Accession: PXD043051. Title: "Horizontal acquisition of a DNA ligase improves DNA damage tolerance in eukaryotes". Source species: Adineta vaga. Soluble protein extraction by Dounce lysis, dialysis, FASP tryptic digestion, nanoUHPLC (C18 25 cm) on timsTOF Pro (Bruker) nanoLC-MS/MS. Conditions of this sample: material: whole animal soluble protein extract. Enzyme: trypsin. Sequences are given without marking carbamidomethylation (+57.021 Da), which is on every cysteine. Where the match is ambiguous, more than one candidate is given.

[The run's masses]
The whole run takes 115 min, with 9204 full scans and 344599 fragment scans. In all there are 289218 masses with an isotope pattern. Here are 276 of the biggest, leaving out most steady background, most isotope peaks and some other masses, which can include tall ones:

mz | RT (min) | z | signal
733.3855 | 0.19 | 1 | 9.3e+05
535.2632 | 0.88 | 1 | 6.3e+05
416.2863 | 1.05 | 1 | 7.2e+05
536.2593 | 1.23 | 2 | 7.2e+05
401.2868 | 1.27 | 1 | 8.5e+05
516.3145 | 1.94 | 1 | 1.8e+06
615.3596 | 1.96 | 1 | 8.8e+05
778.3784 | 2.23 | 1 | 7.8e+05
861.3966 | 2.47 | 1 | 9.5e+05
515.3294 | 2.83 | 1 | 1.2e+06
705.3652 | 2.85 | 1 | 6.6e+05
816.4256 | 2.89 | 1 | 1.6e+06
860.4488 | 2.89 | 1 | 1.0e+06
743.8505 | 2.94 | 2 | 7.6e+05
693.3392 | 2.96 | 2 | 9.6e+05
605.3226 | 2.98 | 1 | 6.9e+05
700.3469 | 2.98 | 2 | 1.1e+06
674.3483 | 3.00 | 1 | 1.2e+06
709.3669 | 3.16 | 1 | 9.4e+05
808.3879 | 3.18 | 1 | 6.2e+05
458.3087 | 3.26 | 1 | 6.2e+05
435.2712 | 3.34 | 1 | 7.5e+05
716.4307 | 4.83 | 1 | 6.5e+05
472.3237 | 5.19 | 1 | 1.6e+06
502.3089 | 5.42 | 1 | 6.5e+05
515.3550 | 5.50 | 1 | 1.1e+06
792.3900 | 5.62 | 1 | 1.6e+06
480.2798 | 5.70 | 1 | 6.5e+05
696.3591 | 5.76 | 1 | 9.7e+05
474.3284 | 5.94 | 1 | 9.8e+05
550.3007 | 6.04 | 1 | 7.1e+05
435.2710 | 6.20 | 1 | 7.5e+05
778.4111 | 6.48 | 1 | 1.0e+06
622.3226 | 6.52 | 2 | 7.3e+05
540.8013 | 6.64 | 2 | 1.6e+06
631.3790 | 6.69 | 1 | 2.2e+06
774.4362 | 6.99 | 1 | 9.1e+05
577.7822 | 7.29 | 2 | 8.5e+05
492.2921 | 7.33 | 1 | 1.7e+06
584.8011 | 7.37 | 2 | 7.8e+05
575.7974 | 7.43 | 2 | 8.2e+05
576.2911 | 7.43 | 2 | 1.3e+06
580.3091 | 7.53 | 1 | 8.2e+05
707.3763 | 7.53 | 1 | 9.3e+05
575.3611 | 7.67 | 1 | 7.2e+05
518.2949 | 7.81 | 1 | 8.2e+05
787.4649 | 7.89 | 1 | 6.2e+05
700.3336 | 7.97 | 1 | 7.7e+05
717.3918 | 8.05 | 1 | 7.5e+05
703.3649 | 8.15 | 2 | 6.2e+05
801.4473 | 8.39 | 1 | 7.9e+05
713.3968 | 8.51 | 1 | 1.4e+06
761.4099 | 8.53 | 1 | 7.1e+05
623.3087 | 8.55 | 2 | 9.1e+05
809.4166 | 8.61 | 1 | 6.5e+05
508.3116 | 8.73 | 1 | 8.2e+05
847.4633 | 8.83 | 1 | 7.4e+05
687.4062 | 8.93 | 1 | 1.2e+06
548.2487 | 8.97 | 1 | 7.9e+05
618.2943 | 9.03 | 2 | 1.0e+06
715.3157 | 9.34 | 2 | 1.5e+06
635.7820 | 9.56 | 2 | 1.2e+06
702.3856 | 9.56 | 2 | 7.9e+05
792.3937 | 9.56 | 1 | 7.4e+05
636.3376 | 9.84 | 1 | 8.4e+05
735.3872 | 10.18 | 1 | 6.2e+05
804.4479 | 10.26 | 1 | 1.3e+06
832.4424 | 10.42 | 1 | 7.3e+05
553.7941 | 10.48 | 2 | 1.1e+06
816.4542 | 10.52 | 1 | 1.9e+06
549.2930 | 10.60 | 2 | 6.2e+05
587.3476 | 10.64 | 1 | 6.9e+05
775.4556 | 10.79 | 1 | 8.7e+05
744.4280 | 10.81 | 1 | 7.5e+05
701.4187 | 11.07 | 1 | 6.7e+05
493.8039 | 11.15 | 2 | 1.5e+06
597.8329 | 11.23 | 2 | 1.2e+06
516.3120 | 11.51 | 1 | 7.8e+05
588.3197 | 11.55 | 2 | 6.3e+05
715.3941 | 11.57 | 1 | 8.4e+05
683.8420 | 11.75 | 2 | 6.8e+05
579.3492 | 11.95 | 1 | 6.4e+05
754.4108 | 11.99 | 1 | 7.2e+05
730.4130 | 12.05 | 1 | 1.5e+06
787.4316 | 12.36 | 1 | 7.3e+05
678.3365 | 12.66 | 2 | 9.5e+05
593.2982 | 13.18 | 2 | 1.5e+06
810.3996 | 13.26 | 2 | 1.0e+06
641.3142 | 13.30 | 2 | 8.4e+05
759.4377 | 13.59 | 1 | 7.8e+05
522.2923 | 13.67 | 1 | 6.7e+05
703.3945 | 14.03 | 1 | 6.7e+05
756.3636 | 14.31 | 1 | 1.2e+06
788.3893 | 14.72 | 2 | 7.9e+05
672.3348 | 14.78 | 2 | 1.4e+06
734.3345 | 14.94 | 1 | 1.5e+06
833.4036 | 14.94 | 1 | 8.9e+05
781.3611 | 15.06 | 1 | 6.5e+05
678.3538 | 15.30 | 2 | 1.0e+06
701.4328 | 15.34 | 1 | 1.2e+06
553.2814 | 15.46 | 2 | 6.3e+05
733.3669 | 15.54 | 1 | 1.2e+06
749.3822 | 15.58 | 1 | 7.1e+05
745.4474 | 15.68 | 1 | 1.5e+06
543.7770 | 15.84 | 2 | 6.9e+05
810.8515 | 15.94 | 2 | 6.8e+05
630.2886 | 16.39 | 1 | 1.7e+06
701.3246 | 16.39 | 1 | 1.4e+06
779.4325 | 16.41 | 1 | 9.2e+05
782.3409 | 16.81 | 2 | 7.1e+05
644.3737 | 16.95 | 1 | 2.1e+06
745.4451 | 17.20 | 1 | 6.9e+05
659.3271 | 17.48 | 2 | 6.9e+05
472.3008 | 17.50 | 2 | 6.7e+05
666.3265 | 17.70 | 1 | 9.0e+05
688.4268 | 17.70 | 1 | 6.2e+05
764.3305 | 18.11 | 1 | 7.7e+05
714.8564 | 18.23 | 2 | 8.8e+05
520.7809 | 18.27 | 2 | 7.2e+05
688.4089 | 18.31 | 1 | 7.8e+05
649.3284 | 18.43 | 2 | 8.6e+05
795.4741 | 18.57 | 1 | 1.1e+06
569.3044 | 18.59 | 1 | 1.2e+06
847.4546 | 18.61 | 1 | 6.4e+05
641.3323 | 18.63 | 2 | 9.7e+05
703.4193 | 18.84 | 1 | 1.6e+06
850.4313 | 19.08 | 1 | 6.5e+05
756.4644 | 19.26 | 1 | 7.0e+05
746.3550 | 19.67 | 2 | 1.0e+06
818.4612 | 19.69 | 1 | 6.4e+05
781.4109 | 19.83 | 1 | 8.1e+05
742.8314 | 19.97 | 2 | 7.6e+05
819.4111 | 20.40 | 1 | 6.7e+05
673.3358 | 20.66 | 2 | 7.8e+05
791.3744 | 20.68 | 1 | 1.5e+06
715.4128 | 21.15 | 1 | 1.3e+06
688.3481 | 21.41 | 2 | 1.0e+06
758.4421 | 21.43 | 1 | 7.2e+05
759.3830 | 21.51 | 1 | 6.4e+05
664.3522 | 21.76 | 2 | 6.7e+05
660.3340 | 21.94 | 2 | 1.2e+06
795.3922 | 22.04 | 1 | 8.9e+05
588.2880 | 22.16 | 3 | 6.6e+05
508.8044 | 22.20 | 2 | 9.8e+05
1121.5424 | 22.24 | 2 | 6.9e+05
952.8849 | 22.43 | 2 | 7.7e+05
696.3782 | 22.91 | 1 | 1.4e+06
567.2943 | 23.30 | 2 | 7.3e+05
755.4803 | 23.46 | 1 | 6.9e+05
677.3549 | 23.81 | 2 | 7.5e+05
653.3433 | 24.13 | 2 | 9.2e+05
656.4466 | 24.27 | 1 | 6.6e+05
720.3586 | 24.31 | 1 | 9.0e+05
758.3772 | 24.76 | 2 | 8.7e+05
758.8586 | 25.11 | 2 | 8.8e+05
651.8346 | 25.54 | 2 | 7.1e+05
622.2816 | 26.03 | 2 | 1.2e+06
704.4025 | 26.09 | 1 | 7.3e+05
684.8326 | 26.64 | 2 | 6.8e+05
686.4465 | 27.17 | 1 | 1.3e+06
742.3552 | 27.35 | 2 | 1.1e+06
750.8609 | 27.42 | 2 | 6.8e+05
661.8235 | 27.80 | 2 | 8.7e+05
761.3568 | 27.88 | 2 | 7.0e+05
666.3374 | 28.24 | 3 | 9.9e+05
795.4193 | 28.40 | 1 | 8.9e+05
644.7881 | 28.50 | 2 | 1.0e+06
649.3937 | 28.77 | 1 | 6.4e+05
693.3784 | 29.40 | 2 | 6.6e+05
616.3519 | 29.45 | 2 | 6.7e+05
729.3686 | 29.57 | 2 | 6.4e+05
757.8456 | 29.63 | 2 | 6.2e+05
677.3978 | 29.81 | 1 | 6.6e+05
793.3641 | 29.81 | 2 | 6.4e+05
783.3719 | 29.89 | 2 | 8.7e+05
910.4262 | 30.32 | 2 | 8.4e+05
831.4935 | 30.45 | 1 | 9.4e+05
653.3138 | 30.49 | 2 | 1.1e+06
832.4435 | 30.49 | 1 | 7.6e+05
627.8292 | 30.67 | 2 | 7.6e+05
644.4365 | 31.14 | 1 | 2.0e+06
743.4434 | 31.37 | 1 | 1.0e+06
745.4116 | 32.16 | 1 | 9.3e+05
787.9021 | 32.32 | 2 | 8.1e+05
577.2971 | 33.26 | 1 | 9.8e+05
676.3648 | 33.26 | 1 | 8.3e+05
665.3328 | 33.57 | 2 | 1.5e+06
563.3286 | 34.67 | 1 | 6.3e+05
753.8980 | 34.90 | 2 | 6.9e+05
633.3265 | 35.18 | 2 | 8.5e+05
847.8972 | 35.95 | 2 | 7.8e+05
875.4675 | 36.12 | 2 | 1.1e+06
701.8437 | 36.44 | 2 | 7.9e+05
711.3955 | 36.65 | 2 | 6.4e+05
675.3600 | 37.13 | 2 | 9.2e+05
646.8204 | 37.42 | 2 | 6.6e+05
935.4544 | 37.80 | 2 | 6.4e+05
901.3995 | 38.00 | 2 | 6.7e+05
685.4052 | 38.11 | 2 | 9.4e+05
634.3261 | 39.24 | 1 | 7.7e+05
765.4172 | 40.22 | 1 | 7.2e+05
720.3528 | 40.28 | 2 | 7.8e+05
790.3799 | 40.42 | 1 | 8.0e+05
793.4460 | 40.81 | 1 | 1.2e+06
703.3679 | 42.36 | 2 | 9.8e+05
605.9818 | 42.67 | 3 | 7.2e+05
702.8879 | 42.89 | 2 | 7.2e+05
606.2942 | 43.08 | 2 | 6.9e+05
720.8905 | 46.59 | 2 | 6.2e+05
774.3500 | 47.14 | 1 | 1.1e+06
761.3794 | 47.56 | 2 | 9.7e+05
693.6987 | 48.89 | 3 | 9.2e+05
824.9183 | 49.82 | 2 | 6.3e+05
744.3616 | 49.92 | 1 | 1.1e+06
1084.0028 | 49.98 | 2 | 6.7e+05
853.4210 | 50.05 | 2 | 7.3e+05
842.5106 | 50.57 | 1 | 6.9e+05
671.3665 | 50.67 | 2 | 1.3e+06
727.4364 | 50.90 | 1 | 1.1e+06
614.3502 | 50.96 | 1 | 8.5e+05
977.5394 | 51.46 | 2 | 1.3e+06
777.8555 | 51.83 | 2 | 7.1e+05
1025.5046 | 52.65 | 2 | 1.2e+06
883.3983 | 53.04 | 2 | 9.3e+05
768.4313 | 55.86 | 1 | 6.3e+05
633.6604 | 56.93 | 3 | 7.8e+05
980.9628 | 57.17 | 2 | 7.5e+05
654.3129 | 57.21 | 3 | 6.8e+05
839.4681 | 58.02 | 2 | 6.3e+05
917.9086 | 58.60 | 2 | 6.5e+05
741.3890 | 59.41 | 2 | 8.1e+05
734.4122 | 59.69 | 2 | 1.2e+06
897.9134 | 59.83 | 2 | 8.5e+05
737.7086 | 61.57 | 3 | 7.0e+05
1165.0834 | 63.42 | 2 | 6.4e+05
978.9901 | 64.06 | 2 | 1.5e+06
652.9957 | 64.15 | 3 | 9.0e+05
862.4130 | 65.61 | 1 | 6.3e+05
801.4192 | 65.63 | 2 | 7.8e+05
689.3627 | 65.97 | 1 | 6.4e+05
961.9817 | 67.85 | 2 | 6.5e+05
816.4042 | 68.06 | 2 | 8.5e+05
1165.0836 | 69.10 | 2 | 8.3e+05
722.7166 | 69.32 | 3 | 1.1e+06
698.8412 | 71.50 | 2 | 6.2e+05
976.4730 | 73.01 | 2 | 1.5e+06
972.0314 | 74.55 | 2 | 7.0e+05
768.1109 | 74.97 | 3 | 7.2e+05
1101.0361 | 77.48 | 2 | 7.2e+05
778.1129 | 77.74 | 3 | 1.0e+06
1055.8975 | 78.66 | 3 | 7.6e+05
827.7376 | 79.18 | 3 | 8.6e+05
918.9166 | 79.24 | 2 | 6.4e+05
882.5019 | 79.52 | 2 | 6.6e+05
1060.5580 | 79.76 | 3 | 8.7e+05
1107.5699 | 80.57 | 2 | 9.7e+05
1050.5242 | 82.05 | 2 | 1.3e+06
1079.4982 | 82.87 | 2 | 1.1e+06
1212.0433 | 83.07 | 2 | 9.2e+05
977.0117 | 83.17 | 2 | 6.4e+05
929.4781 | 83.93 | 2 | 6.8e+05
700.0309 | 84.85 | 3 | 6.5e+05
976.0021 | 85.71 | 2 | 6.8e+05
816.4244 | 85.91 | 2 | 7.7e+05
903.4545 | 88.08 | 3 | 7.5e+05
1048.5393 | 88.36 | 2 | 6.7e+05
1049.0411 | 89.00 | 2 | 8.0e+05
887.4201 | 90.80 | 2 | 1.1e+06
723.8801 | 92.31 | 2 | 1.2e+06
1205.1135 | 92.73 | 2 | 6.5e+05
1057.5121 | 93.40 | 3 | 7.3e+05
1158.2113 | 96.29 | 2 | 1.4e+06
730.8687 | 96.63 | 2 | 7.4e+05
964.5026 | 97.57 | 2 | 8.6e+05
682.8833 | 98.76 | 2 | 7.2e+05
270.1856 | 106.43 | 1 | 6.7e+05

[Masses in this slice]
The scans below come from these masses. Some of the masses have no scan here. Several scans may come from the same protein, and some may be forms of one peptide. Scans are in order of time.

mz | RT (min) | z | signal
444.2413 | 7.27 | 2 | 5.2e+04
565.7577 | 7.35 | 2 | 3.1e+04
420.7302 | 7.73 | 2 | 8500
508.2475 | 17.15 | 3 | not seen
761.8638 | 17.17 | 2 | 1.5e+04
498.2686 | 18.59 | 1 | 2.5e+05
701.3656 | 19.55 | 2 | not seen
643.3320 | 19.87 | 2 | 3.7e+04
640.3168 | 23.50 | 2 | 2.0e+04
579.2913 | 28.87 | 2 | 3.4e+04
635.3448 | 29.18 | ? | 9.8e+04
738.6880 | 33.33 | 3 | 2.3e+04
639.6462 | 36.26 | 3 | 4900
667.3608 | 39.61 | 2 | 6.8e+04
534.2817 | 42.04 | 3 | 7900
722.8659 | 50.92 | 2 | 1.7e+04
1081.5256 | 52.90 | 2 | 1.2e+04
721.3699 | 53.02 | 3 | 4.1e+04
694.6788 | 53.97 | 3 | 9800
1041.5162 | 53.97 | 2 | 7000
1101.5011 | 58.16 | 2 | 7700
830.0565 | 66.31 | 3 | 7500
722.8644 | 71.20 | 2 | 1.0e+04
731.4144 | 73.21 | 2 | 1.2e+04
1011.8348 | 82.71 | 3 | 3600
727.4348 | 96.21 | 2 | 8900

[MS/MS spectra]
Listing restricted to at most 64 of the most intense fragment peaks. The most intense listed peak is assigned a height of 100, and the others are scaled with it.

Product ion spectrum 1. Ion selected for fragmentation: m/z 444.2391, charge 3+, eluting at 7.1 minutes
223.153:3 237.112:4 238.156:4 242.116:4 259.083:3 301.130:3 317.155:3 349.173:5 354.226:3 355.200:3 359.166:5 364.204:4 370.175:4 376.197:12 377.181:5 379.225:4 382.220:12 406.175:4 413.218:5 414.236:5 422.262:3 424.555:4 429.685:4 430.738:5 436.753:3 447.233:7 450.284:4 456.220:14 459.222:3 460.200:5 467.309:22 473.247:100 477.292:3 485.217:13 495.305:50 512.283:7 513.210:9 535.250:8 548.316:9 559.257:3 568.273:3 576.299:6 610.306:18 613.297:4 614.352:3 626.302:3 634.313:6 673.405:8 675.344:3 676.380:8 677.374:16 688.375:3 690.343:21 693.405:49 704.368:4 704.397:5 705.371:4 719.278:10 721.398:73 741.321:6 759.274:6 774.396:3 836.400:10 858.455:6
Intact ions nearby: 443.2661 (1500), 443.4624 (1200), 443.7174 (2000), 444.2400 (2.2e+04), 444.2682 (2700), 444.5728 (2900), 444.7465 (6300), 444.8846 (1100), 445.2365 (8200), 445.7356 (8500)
Suggested sequence: RPQLPEHPSNR
Estimated confidence: high
Source protein: Arsenite-resistance protein 2 homolog (OKA104_LOCUS3463, A0A814P8G1, Adineta steineri)
Marked peaks: 354.226: a3, 359.166: y3-NH3, 364.204: b3-H2O, 370.175: y6++, 376.197: y3, 382.220: b3, 456.220: y4-NH3, 467.309: a4, 473.247: y4, 477.292: b4-H2O, 495.305: b4, 610.306: y5, 693.405: a6, 704.368: b6-NH3, 721.398: b6, 836.400: y7, 858.455: b7

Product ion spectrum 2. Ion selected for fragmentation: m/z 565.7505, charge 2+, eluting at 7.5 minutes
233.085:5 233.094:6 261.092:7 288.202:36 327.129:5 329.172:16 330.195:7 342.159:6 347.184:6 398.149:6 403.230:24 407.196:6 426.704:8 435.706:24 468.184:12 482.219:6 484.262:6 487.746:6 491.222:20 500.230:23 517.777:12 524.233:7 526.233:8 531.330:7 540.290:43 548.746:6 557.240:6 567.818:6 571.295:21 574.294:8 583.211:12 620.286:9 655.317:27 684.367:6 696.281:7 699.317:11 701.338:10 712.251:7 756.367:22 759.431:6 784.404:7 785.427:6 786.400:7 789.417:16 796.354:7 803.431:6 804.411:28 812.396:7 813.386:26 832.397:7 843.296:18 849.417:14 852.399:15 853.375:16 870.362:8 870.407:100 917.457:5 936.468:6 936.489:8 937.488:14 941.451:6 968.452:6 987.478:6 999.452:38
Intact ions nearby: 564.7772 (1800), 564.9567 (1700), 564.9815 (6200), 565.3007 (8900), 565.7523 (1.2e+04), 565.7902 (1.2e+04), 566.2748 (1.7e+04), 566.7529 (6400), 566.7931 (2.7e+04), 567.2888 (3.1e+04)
Suggested sequence: MEGGSEHDLR
Estimated confidence: high
Source protein: Arsenite-resistance protein 2 homolog (OKA104_LOCUS3463, A0A814P8G1, Adineta steineri)
Marked peaks: 233.094: a2, 261.092: b2, 288.202: y2, 403.230: y3, 407.196: y7++, 426.704: y8-H2O++, 435.706: y8++, 491.222: y9-H2O++, 500.230: y9++, 540.290: y4, 557.240: prec-NH3++, 756.367: y6, 796.354: y7-NH3, 813.386: y7, 843.296: b8, 852.399: y8-H2O, 853.375: y8-NH3, 870.407: y8, 999.452: y9

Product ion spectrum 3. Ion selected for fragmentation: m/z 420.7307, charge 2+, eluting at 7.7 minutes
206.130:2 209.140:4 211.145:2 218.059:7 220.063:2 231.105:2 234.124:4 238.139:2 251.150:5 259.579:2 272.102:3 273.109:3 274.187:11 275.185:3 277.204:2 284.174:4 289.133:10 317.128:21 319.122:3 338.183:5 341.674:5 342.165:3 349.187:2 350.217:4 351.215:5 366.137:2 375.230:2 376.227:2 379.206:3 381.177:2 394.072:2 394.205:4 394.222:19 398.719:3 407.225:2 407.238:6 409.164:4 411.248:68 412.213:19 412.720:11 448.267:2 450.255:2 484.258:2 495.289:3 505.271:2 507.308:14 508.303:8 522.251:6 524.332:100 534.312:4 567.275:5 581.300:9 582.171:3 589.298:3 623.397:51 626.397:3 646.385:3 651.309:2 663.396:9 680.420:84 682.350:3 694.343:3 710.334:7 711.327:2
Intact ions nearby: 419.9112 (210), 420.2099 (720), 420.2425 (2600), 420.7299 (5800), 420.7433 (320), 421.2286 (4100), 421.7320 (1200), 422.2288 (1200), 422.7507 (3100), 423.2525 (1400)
Suggested sequence: CGVIHVR
Estimated confidence: high
Source protein: Arsenite-resistance protein 2 homolog (OKA104_LOCUS3463, A0A814P8G1, Adineta steineri)
Marked peaks: 218.059: b2, 251.150: internal IH, 274.187: y2, 289.133: a3, 317.128: b3, 350.217: internal VIH, 394.222: y3-NH3, 407.238: internal GVIH, 411.248: y3, 412.213: prec-NH3++, 507.308: y4-NH3, 524.332: y4, 567.275: b5, 623.397: y5, 663.396: y6-NH3, 680.420: y6

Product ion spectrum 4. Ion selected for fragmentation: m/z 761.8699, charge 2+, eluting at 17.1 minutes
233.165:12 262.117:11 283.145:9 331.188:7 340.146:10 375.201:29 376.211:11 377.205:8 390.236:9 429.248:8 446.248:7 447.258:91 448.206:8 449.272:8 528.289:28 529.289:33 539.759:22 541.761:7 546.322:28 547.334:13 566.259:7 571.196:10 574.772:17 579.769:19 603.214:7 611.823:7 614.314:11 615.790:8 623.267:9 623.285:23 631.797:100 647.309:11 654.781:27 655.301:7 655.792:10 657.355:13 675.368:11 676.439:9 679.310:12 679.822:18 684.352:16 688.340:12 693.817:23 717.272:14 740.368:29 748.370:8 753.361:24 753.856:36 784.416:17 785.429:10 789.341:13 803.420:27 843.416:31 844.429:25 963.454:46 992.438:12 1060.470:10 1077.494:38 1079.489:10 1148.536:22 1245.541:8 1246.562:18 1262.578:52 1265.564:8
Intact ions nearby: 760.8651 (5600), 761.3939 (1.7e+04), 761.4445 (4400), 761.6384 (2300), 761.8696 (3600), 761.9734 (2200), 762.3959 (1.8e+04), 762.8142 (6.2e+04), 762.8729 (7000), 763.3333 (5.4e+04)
Suggested sequence: FINANCQEVGKDK
Estimated confidence: high
Source protein: a variant or close relative of Arsenite-resistance protein 2 homolog (OKA104_LOCUS3463, A0A814P8G1, Adineta steineri)
Marked peaks: 233.165: a2, 375.201: b3, 390.236: y3, 429.248: y4-H2O, 446.248: b4, 447.258: y4, 529.289: y5-NH3, 546.322: y5, 566.259: y10-NH3++, 574.772: y10++, 623.285: y11-NH3++, 631.797: y11++, 657.355: y6-H2O, 675.368: y6, 679.822: b12-H2O++, 688.340: y12++, 753.361: prec-NH3++, 753.856: prec-NH3++ iso1, 785.429: y7-H2O, 803.420: y7, 963.454: y8, 1060.470: y9-NH3, 1077.494: y9, 1148.536: y10, 1245.541: y11-NH3, 1262.578: y11

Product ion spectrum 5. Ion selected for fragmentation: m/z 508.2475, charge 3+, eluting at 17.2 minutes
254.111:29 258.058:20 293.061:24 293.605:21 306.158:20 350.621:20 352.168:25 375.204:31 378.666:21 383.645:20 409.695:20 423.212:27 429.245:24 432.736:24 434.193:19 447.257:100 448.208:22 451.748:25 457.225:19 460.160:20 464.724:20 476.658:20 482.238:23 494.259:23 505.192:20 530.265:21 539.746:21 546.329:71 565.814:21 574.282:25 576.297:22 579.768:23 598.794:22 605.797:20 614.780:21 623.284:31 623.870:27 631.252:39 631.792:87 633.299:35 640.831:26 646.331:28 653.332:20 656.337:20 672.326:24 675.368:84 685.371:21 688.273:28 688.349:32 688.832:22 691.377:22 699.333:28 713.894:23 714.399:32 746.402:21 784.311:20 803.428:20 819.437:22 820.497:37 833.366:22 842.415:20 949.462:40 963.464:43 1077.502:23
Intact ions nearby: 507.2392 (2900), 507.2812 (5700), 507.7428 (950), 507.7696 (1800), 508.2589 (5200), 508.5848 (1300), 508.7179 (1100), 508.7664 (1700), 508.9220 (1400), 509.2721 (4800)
The same neutral mass as scan 4, at another charge and at about the same time. The peaks in common include that scan's y4, y5, y6, y7, y8, y9, y11++ and y12++.
Suggested sequence: FINANCQEVGKDK
Estimated confidence: high
Source protein: a variant or close relative of Arsenite-resistance protein 2 homolog (OKA104_LOCUS3463, A0A814P8G1, Adineta steineri)
Marked peaks: 375.204: b3, 429.245: y4-H2O, 447.257: y4, 460.160: internal NANC, 482.238: y8++, 546.329: y5, 623.284: y11-NH3++, 631.792: y11++, 675.368: y6, 688.349: y12++, 803.428: y7, 963.464: y8, 1077.502: y9

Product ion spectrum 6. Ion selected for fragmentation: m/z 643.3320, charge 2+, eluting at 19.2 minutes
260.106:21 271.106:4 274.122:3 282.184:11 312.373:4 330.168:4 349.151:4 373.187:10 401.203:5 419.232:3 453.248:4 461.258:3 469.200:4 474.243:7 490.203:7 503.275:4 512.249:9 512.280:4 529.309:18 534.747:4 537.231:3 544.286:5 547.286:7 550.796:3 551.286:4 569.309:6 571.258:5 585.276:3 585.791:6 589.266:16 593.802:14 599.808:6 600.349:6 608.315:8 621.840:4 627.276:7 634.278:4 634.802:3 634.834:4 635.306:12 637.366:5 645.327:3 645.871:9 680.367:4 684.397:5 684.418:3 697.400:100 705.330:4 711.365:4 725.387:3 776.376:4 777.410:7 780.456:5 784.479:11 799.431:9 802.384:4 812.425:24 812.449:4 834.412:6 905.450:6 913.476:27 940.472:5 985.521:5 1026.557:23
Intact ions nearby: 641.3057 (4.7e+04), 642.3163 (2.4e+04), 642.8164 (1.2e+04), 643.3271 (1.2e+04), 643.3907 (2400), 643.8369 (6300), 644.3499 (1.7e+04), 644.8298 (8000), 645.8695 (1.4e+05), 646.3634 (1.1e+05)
Suggested sequence: VCITDPAPERK
Estimated confidence: high
Source protein: Arsenite-resistance protein 2 homolog (OKA104_LOCUS3463, A0A814P8G1, Adineta steineri)
Marked peaks: 260.106: b2, 274.122: internal CI, 330.168: internal ITD, 373.187: b3, 474.243: b4, 512.280: y4-NH3, 529.309: y4, 571.258: b5-H2O, 585.276: y10-NH3++, 589.266: b5, 593.802: y10++, 600.349: y5, 680.367: y6-NH3, 697.400: y6, 812.425: y7, 913.476: y8, 1026.557: y9

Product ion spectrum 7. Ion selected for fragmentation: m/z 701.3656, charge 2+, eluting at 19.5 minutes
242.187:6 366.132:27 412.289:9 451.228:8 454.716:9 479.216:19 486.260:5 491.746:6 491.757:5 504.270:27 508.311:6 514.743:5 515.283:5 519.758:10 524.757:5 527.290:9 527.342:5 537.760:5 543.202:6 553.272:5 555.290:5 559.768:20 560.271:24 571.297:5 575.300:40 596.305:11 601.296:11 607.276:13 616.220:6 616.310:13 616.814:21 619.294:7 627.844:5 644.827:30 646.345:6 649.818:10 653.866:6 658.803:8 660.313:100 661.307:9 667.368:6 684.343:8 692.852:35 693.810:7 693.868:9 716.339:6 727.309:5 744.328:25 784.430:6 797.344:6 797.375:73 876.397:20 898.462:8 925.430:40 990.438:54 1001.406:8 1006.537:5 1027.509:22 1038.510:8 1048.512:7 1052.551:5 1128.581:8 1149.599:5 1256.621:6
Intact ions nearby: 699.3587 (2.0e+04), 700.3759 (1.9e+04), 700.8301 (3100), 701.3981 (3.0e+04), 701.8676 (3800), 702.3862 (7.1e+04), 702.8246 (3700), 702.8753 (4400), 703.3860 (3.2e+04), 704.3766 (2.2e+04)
Suggested sequence: LGVK(me)NEQDEVEK
Estimated confidence: low
Source protein: Arsenite-resistance protein 2 homolog (OKA104_LOCUS3463, A0A814P8G1, Adineta steineri), if the peptide is right
Marked peaks: 242.187: a3, 412.289: b4, 486.260: y4-H2O, 504.270: y4, 616.310: y10++, 619.294: y5, 644.827: y11++, 692.852: prec-NH3++, 876.397: y7, 898.462: b8, 990.438: y8, 1027.509: b9

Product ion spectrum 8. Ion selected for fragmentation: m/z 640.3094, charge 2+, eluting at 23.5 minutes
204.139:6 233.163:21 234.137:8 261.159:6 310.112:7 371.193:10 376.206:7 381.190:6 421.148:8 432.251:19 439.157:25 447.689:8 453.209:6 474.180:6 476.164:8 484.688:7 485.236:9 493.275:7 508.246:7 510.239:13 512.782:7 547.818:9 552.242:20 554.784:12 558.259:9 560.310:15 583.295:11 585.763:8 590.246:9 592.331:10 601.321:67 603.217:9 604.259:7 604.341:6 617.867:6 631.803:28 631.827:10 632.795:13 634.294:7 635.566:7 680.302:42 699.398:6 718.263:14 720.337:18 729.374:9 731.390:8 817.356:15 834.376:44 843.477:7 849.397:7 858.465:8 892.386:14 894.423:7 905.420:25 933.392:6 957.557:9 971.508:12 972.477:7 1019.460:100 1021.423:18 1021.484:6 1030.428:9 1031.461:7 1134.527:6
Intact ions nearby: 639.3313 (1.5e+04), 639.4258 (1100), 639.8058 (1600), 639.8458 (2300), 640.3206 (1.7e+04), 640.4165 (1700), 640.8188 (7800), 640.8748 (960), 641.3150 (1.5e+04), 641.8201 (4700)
Compared with scan 5, the neutral mass is about 243.12 Da lighter. Moved by the same mass, divided by the ion's charge: scan 5's y6 to 432.251 (y4 here), y7 to 560.310 (y5 here), y8 to 720.337 (y6 here), y9 to 834.376 (y7 here), y11++ to 510.239 (y9++ here).
Suggested sequence: FINANCQEVGK
Estimated confidence: high
Source protein: a variant or close relative of Arsenite-resistance protein 2 homolog (OKA104_LOCUS3463, A0A814P8G1, Adineta steineri)
Marked peaks: 233.163: a2, 261.159: b2, 432.251: y4, 453.209: y8++, 474.180: internal ANCQ, 510.239: y9++, 558.259: y10-NH3++, 560.310: y5, 631.803: prec-NH3++, 720.337: y6, 817.356: y7-NH3, 834.376: y7, 905.420: y8, 1019.460: y9
Probable second peptide in the scan: DGHELQPDEIK, charge 2, m/z 640.81; its peaks: 439.157: b4, 552.242: b5, 601.321: y5, 680.302: b6, 892.386: b8, 971.508: y8, 1021.423: b9

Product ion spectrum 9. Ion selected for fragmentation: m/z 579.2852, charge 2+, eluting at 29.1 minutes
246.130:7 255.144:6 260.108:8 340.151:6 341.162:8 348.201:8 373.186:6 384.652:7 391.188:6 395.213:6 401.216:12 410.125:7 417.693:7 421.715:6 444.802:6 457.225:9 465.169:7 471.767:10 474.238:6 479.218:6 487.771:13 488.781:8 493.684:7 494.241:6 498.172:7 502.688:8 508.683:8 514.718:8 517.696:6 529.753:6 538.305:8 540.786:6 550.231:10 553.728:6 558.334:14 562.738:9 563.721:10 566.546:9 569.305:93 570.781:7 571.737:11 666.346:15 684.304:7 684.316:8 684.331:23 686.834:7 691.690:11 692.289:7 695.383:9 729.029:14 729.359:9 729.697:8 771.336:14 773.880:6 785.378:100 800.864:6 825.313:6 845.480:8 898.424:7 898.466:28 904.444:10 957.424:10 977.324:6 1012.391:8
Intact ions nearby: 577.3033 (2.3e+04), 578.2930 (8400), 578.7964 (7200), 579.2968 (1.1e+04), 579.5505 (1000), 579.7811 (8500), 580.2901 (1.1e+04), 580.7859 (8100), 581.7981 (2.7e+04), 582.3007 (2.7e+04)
Relative to scan 6, the neutral mass is about 128.09 Da lighter. Recurring here: scan 6's b2, b3 and b4. Shifted by that mass: that scan's y4 to 401.216 (y3 here), y6 to 569.305 (y5 here), y7 to 684.331 (y6 here), y8 to 785.378 (y7 here), y9 to 898.466 (y8 here).
Suggested sequence: VCITDPAPER
Estimated confidence: high
Source protein: Arsenite-resistance protein 2 homolog (OKA104_LOCUS3463, A0A814P8G1, Adineta steineri)
Marked peaks: 260.108: b2, 373.186: b3, 401.216: y3, 474.238: b4, 529.753: y9++, 569.305: y5, 570.781: prec-NH3++, 684.331: y6, 785.378: y7, 898.466: y8

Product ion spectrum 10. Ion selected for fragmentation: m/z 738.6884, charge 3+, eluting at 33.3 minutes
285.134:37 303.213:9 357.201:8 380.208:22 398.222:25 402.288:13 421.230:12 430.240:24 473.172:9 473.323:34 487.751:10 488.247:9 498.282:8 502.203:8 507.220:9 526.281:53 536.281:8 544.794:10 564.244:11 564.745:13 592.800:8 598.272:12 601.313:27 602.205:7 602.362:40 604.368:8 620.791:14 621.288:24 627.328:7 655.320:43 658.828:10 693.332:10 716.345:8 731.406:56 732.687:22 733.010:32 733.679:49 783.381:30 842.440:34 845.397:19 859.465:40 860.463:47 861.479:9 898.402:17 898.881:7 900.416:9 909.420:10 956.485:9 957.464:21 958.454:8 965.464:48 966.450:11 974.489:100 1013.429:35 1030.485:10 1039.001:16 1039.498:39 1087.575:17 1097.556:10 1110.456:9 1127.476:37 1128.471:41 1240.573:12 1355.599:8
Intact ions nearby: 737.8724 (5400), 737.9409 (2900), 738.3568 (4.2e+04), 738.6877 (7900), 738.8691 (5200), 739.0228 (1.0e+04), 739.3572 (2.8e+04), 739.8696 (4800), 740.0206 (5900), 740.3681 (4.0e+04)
Suggested sequence: unknown

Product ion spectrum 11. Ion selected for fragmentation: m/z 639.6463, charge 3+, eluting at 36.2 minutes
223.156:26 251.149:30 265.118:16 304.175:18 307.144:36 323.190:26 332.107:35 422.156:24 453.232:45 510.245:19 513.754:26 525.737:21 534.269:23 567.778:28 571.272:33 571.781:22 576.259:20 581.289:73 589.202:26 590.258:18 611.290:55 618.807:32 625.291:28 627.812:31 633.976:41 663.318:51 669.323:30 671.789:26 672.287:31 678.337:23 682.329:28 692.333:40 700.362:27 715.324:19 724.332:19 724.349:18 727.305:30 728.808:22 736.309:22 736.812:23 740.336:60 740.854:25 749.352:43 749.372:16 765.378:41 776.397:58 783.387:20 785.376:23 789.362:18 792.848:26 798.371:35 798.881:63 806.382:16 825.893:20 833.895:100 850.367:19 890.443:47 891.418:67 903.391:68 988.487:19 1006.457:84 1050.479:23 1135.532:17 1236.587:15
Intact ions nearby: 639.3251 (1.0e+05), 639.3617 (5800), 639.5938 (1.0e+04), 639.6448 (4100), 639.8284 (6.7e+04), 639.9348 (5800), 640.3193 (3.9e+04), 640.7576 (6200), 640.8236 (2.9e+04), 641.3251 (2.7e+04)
Suggested sequence: HLAMQTTKDDLENLCK
Estimated confidence: high
Source protein: a variant or close relative of Arsenite-resistance protein 2 homolog (OKA104_LOCUS3463, A0A814P8G1, Adineta steineri)
Marked peaks: 223.156: a2, 251.149: b2, 304.175: b3-H2O, 307.144: y2, 453.232: b4, 513.754: b9++, 534.269: y4, 567.778: y9++, 571.272: b10++, 581.289: b5, 618.807: b11-H2O++, 627.812: b11++, 633.976: prec-NH3+++, 663.318: y5, 682.329: b6, 692.333: b12++, 724.349: y12-NH3++, 740.336: b13-H2O++, 740.854: b13-NH3++, 749.352: b13++, 765.378: b7-H2O, 776.397: y6, 783.387: b7, 789.362: y13-H2O++, 798.371: y13++, 833.895: y14++, 890.443: y15++, 891.418: y7, 1006.457: y8, 1236.587: b11-H2O

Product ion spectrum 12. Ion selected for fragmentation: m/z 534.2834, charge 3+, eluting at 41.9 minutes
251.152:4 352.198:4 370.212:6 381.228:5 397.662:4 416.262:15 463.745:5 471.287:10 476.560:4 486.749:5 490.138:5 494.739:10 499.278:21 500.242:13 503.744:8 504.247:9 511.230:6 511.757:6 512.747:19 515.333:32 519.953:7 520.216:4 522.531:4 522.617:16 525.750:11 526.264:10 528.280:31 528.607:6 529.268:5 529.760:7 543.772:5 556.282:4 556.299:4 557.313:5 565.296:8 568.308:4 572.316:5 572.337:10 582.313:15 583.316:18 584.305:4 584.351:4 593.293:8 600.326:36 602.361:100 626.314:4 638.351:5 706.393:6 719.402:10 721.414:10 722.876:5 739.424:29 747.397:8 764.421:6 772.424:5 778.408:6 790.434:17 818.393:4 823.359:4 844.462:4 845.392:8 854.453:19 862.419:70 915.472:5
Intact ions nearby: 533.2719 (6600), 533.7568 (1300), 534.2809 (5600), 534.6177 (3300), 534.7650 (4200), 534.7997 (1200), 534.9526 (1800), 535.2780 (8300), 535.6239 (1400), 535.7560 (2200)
Suggested sequence: RGWVTFDHSVQIR
Estimated confidence: high
Source protein: Arsenite-resistance protein 2 homolog (OKA104_LOCUS3463, A0A814P8G1, Adineta steineri)
Marked peaks: 370.212: y6++, 416.262: y3, 499.278: b4, 500.242: b8++, 515.333: y4, 528.280: prec-H2O+++, 528.607: prec-NH3+++, 582.313: b5-H2O, 584.351: y5-H2O, 593.293: b10++, 600.326: b5, 602.361: y5, 719.402: a6, 721.414: y6-H2O, 722.876: y12++, 739.424: y6, 747.397: b6, 845.392: b7-NH3, 854.453: y7, 862.419: b7

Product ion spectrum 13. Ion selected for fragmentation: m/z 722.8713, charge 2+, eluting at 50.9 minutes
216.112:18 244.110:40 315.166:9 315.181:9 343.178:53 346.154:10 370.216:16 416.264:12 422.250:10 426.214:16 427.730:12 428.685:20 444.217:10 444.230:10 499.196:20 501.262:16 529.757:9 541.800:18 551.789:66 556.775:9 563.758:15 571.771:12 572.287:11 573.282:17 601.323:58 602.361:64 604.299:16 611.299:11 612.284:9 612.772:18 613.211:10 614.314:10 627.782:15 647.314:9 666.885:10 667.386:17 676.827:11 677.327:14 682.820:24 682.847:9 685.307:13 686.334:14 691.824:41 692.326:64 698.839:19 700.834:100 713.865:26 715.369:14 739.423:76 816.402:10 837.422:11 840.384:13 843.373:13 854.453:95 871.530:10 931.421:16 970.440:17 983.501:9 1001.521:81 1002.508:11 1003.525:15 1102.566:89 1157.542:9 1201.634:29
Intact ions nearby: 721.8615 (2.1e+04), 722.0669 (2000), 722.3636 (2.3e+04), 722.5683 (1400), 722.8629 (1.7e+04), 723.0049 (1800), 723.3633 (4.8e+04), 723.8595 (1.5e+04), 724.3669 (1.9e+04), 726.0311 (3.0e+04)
Relative to scan 12, the neutral mass is about 156.10 Da lighter. The peaks in common include scan 12's y3, y5, y6, y6++ and y7. Shifted by that mass: that scan's b4 to 343.178 (b3 here), b5 to 444.230 (b4 here).
Suggested sequence: GWVTFDHSVQIR
Estimated confidence: high
Source protein: Arsenite-resistance protein 2 homolog (OKA104_LOCUS3463, A0A814P8G1, Adineta steineri)
Marked peaks: 216.112: a2, 244.110: b2, 315.166: internal SVQ, 315.181: a3, 343.178: b3, 370.216: y6++, 416.264: y3, 426.214: b4-H2O, 427.730: y7++, 444.230: b4, 501.262: y8++, 551.789: y9++, 573.282: b5-H2O, 601.323: y10++, 602.361: y5, 713.865: prec-H2O++, 739.423: y6, 837.422: y7-NH3, 854.453: y7, 983.501: y8-H2O, 1001.521: y8, 1102.566: y9, 1157.542: b10, 1201.634: y10

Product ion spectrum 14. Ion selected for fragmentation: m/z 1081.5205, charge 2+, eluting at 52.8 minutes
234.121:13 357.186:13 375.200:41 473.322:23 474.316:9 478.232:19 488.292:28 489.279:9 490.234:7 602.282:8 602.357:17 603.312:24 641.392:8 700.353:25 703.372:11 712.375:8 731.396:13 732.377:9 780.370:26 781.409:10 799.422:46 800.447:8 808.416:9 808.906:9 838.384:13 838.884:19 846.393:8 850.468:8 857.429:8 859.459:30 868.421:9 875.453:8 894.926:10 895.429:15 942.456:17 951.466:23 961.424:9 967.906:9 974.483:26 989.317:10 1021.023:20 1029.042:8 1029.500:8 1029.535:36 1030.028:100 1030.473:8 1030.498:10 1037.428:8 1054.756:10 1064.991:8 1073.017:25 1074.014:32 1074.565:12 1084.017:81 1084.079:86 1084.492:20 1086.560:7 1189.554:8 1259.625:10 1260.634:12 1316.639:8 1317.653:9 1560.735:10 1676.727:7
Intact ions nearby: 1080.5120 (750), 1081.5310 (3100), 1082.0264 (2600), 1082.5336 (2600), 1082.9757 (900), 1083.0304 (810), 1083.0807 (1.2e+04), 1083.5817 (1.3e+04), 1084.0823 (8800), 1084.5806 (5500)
Suggested sequence: NFLLDQDDNIDQEEAVKR
Estimated confidence: high
Source protein: Arsenite-resistance protein 2 homolog (OKA104_LOCUS3463, A0A814P8G1, Adineta steineri)
Marked peaks: 234.121: a2, 357.186: b3-H2O, 375.200: b3, 473.322: y4, 488.292: b4, 602.357: y5, 603.312: b5, 731.396: y6, 780.370: y13++, 846.393: b7, 859.459: y7, 942.456: y16-NH3++, 961.424: b8, 974.483: y8, 1073.017: prec-NH3++, 1316.639: y11, 1317.653: y11 iso1

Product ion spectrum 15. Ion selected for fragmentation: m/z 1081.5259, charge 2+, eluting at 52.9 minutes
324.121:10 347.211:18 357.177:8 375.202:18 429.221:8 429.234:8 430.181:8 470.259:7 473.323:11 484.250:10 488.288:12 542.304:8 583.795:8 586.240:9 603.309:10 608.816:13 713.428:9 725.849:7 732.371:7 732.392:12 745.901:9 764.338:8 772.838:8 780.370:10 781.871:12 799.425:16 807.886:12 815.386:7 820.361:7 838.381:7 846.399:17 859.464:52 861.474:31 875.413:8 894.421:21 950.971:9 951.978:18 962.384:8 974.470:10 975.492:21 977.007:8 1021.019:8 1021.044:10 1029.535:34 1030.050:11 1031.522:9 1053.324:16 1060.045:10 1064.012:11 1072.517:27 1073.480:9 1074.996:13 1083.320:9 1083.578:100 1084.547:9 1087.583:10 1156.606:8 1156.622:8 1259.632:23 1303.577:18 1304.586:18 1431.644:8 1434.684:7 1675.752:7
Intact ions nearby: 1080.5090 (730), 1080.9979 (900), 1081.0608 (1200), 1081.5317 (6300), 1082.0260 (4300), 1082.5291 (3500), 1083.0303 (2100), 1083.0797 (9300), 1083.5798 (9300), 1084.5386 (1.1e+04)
The same precursor as scan 14 and at about the same time. Shared peaks include scan 14's b3, b4, b5, b7, y4, y7 and y13++.
Suggested sequence: NFLLDQDDNIDQEEAVKR
Estimated confidence: high
Source protein: Arsenite-resistance protein 2 homolog (OKA104_LOCUS3463, A0A814P8G1, Adineta steineri)
Marked peaks: 347.211: a3, 357.177: internal LDQ, 375.202: b3, 470.259: internal LLDQ, 473.323: y4, 488.288: b4, 603.309: b5, 780.370: y13++, 846.399: b7, 859.464: y7, 894.421: y15++, 950.971: y16++, 1072.517: prec-H2O++, 1087.583: y9, 1303.577: b11, 1304.586: b11 iso1, 1431.644: b12

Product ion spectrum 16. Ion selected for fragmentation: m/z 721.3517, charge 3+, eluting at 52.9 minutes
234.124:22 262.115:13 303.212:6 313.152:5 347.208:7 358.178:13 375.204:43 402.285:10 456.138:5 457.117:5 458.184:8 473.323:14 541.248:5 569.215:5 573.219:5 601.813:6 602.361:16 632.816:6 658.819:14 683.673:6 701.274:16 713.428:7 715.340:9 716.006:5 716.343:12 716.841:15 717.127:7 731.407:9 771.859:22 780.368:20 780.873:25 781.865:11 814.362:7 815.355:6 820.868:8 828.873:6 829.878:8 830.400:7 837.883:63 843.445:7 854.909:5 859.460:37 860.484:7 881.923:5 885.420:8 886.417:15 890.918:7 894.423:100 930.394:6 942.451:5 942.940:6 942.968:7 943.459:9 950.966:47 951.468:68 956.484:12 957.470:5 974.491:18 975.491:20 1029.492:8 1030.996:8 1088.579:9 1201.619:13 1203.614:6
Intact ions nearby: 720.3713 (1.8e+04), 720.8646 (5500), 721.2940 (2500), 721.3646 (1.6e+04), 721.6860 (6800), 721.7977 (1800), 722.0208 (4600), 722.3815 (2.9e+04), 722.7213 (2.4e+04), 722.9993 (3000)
Same neutral mass as scan 15, at another charge and at about the same time. Recurring here: that scan's b3, y4, y7, y13++, y15++ and y16++.
Suggested sequence: NFLLDQDDNIDQEEAVKR
Estimated confidence: high
Source protein: Arsenite-resistance protein 2 homolog (OKA104_LOCUS3463, A0A814P8G1, Adineta steineri)
Marked peaks: 234.124: a2, 262.115: b2, 303.212: y2, 347.208: a3, 358.178: b3-NH3, 375.204: b3, 402.285: y3, 473.323: y4, 602.361: y5, 658.819: y11++, 715.340: prec-H2O+++, 716.343: y12++, 716.841: y12++ iso1, 731.407: y6, 771.859: y13-NH3++, 780.368: y13++, 780.873: y13++ iso1, 828.873: y14-H2O++, 837.883: y14++, 859.460: y7, 885.420: y15-H2O++, 894.423: y15++, 942.451: y16-NH3++, 950.966: y16++, 951.468: y16++ iso1, 956.484: y8-H2O, 957.470: y8-NH3, 974.491: y8, 975.491: y8 iso1, 1201.619: y10

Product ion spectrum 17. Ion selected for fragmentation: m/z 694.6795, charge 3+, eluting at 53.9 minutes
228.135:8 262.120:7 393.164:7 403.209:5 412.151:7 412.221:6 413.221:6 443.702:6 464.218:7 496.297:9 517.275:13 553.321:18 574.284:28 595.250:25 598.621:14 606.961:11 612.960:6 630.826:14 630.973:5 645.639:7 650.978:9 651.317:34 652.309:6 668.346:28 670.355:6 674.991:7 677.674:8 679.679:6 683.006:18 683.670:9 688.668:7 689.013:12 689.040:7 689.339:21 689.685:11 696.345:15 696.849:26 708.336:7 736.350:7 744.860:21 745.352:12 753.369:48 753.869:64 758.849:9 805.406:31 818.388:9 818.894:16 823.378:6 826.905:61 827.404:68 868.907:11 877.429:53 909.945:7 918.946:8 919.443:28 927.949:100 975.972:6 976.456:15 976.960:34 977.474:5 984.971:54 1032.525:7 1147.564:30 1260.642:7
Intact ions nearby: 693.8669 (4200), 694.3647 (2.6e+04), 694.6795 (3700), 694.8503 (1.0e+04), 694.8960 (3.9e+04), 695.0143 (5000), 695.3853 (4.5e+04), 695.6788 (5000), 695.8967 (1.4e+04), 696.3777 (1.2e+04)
Suggested sequence: INTTFNMLDLNHDGHIAR
Estimated confidence: high
Source protein: EF-hand domain-containing protein (EDS130_LOCUS22668, A0A814QK48, Adineta ricciae)
Marked peaks: 228.135: b2, 262.120: internal FN, 403.209: y7++, 412.221: b4-H2O, 464.218: internal NTTF, 496.297: y4, 553.321: y5, 574.284: y10++, 630.826: y11++, 651.317: y6-NH3, 668.346: y6, 688.668: prec-H2O+++, 689.013: prec-NH3+++, 696.345: y12++, 696.849: y12++ iso1, 744.860: y13-NH3++, 753.369: y13++, 753.869: y13++ iso1, 805.406: y7, 818.388: y14-NH3++, 818.894: y14-NH3++ iso1, 826.905: y14++, 827.404: y14++ iso1, 868.907: y15-NH3++, 877.429: y15++, 909.945: b16-H2O++, 918.946: b16++, 919.443: y8, 927.949: y16++, 975.972: y17-H2O++, 976.456: y17-NH3++, 976.960: y17-NH3++ iso1, 984.971: y17++, 1032.525: y9, 1147.564: y10, 1260.642: y11

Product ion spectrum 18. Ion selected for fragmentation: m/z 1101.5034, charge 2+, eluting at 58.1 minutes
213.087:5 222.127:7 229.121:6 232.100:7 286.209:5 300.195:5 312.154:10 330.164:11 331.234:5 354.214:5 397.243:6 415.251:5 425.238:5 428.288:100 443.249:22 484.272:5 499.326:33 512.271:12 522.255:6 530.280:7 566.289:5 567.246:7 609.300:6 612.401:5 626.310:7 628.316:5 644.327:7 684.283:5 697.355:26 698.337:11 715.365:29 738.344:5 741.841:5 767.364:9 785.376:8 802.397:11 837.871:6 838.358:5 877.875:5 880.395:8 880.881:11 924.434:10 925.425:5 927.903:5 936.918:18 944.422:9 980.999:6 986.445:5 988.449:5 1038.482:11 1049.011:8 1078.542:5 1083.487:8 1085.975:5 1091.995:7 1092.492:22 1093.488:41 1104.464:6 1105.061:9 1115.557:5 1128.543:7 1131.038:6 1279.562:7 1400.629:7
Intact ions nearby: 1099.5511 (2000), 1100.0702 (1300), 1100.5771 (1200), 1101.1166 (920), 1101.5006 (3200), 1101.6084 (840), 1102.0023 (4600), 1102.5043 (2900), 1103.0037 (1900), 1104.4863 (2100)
Suggested sequence: unassigned

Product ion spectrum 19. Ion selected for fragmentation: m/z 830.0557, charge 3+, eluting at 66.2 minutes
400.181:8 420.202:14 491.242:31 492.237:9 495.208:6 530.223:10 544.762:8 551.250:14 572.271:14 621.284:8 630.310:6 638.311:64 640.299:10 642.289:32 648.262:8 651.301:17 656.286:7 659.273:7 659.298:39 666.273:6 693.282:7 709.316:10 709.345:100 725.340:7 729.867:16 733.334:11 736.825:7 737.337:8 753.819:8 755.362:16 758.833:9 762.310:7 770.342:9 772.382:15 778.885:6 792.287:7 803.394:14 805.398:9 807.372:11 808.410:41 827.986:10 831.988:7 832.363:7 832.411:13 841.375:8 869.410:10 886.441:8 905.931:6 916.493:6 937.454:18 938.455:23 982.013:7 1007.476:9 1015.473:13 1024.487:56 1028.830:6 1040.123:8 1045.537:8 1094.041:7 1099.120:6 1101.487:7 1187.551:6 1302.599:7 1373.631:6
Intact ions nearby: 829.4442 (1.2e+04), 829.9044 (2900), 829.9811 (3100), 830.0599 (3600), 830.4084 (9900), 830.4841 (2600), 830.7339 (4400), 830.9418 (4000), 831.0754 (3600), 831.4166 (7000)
Suggested sequence: not identified

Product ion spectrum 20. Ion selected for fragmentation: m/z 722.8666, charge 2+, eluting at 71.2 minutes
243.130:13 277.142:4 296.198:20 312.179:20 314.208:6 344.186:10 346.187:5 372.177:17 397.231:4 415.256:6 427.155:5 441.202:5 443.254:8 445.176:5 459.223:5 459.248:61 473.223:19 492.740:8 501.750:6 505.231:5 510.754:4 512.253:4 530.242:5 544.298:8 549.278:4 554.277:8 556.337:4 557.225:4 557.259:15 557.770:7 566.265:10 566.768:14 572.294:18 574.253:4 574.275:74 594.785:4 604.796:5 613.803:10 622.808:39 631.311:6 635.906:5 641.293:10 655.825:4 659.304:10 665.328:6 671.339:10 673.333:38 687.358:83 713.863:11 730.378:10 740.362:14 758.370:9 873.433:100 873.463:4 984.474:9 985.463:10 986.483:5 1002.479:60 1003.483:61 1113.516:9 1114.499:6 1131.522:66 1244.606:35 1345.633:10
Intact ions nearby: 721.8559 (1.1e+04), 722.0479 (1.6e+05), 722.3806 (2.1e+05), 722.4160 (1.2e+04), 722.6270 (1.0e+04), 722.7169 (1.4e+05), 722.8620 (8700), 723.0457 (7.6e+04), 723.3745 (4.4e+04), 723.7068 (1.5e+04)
Suggested sequence: VTLEEWLDFHR
Estimated confidence: high
Source protein: EF-hand domain-containing protein (EDS130_LOCUS22668, A0A814QK48, Adineta ricciae)
Marked peaks: 296.198: b3-H2O, 312.179: y2, 314.208: b3, 344.186: y5++, 372.177: internal LEE, 415.256: a4, 443.254: b4, 445.176: internal EEW, 459.248: y3, 473.223: internal TLEE, 492.740: y7-H2O++, 501.750: y7++, 544.298: a5, 554.277: b5-H2O, 557.259: y8-H2O++, 566.265: y8++, 566.768: y8++ iso1, 572.294: b5, 574.275: y4, 613.803: y9-H2O++, 622.808: y9++, 673.333: y10++, 687.358: y5, 713.863: prec-H2O++, 730.378: a6, 740.362: b6-H2O, 758.370: b6, 873.433: y6, 984.474: y7-H2O, 985.463: y7-NH3, 986.483: b8, 1002.479: y7, 1003.483: y7 iso1, 1113.516: y8-H2O, 1114.499: y8-NH3, 1131.522: y8, 1244.606: y9

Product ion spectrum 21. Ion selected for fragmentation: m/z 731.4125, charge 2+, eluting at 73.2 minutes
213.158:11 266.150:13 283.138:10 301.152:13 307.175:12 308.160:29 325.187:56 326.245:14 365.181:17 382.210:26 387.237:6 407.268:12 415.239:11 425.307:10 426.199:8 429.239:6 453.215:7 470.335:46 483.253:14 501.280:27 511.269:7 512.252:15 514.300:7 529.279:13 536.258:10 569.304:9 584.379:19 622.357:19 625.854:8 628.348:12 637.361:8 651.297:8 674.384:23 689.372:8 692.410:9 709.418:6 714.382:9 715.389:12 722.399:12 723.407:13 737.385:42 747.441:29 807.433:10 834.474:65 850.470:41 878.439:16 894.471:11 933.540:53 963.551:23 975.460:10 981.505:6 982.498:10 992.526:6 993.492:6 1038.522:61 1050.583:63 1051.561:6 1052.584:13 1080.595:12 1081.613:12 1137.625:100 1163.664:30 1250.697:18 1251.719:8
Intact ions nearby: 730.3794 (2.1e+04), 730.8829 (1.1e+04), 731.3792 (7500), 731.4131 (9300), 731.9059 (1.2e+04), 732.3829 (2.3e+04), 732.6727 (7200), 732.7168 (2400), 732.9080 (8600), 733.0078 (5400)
Suggested sequence: NPIGFVSYNPLLK
Estimated confidence: high
Source protein: a variant or close relative of Arsenite-resistance protein 2 homolog (OKA104_LOCUS3463, A0A814P8G1, Adineta steineri)
Marked peaks: 307.175: b3-H2O, 308.160: b3-NH3, 325.187: b3, 365.181: b4-NH3, 382.210: b4, 470.335: y4, 501.280: a5, 511.269: b5-H2O, 512.252: b5-NH3, 514.300: internal PIGFV, 529.279: b5, 584.379: y5, 625.854: y11++, 628.348: b6, 674.384: y12++, 715.389: b7, 722.399: prec-H2O++, 747.441: y6, 834.474: y7, 878.439: b8, 933.540: y8, 975.460: b9-NH3, 1080.595: y9, 1137.625: y10, 1250.697: y11
Probable second peptide in the scan: ATQISLLDQSFLK, charge 2, m/z 732.41; its peaks: 301.152: b3, 407.268: y3, 622.357: y5, 737.385: y6, 850.470: y7, 963.551: y8, 1050.583: y9, 1163.664: y10

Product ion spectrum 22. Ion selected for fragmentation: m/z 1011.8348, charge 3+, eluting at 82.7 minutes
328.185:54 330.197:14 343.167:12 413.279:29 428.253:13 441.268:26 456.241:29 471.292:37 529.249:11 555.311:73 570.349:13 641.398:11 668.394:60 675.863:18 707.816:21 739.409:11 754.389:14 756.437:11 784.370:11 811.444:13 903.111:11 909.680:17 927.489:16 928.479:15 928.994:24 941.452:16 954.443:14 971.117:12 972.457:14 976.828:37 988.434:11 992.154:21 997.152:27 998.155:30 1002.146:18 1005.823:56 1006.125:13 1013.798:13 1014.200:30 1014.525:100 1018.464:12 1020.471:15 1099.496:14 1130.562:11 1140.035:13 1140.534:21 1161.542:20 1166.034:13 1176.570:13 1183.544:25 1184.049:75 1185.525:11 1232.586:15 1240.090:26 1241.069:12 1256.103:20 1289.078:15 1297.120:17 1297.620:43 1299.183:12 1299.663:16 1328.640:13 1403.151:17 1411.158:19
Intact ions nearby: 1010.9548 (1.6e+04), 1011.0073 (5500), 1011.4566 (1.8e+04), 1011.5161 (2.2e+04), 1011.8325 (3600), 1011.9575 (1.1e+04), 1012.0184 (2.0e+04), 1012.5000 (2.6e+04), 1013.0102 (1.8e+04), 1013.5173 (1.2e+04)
Suggested sequence: unknown

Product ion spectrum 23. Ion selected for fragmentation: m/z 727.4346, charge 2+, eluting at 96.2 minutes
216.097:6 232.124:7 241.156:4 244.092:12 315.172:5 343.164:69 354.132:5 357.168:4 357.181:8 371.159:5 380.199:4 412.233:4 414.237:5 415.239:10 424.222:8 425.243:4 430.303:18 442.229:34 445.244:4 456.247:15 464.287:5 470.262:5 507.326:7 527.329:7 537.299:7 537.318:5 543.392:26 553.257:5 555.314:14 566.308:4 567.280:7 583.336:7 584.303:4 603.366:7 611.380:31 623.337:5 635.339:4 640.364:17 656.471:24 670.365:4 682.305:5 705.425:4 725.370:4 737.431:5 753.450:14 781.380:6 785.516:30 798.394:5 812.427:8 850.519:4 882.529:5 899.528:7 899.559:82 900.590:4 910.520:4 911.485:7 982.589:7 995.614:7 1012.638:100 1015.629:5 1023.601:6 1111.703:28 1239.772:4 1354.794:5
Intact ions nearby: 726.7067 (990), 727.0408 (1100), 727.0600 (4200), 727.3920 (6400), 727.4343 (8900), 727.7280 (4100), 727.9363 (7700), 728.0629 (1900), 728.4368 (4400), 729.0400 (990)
Suggested sequence: VDQVLNEIIGLLK
Estimated confidence: high
Source protein: Mediator of RNA polymerase II transcription subunit 10 (MED10, A0A813RHL5, Adineta ricciae)
Marked peaks: 216.097: internal DQ-CO, 244.092: internal DQ, 315.172: a3, 343.164: b3, 414.237: a4, 424.222: b4-H2O, 430.303: y4, 442.229: b4, 456.247: internal DQVL, 470.262: internal LNEI, 537.299: b5-H2O, 543.392: y5, 555.314: b5, 611.380: y11-H2O++, 656.471: y6, 781.380: b7-NH3, 785.516: y7, 798.394: b7, 882.529: y8-NH3, 899.559: y8, 911.485: b8, 995.614: y9-NH3, 1012.638: y9, 1111.703: y10, 1239.772: y11, 1354.794: y12

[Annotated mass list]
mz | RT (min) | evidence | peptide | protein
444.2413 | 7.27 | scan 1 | RPQLPEHPSNR | Arsenite-resistance protein 2 homolog (A0A814P8G1)
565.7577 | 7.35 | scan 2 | MEGGSEHDLR | Arsenite-resistance protein 2 homolog (A0A814P8G1)
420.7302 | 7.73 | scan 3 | CGVIHVR | Arsenite-resistance protein 2 homolog (A0A814P8G1)
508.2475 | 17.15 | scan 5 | FINANCQEVGKDK | a variant or close relative of Arsenite-resistance protein 2 homolog (A0A814P8G1)
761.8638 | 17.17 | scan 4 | FINANCQEVGKDK | a variant or close relative of Arsenite-resistance protein 2 homolog (A0A814P8G1)
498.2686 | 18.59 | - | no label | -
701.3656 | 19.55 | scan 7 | LGVK(me)NEQDEVEK (uncertain) | Arsenite-resistance protein 2 homolog (A0A814P8G1), if the peptide is right
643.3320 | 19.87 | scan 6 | VCITDPAPERK | Arsenite-resistance protein 2 homolog (A0A814P8G1)
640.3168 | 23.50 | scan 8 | FINANCQEVGK | a variant or close relative of Arsenite-resistance protein 2 homolog (A0A814P8G1)
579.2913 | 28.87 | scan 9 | VCITDPAPER | Arsenite-resistance protein 2 homolog (A0A814P8G1)
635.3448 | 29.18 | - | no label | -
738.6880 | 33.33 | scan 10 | no label | -
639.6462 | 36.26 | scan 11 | HLAMQTTKDDLENLCK | a variant or close relative of Arsenite-resistance protein 2 homolog (A0A814P8G1)
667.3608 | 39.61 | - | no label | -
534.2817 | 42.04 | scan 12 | RGWVTFDHSVQIR | Arsenite-resistance protein 2 homolog (A0A814P8G1)
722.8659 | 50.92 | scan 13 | GWVTFDHSVQIR | Arsenite-resistance protein 2 homolog (A0A814P8G1)
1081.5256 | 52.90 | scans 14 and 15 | NFLLDQDDNIDQEEAVKR | Arsenite-resistance protein 2 homolog (A0A814P8G1)
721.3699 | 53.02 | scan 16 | NFLLDQDDNIDQEEAVKR | Arsenite-resistance protein 2 homolog (A0A814P8G1)
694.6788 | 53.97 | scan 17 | INTTFNMLDLNHDGHIAR | EF-hand domain-containing protein (A0A814QK48)
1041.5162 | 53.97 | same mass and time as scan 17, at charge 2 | INTTFNMLDLNHDGHIAR | EF-hand domain-containing protein (A0A814QK48)
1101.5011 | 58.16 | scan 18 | no label | -
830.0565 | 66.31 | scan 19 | no label | -
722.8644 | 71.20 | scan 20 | VTLEEWLDFHR | EF-hand domain-containing protein (A0A814QK48)
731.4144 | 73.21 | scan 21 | NPIGFVSYNPLLK | a variant or close relative of Arsenite-resistance protein 2 homolog (A0A814P8G1)
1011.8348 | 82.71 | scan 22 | no label | -
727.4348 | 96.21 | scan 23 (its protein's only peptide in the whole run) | VDQVLNEIIGLLK | MED10 (rests on one peptide)

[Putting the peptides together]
- Scans 1, 2, 3, 4, 5, 6, 8, 9, 11, 12, 13, 14, 15, 16 and 21: 12 peptides of Arsenite-resistance protein 2 homolog (OKA104_LOCUS3463, A0A814P8G1, Adineta steineri) or of its close relatives. Scan 7 may belong here too.
- Scans 17 and 20: 2 peptides of EF-hand domain-containing protein (EDS130_LOCUS22668, A0A814QK48, Adineta ricciae). These scans cover residues 77-87 and 110-127 of its 186 residues.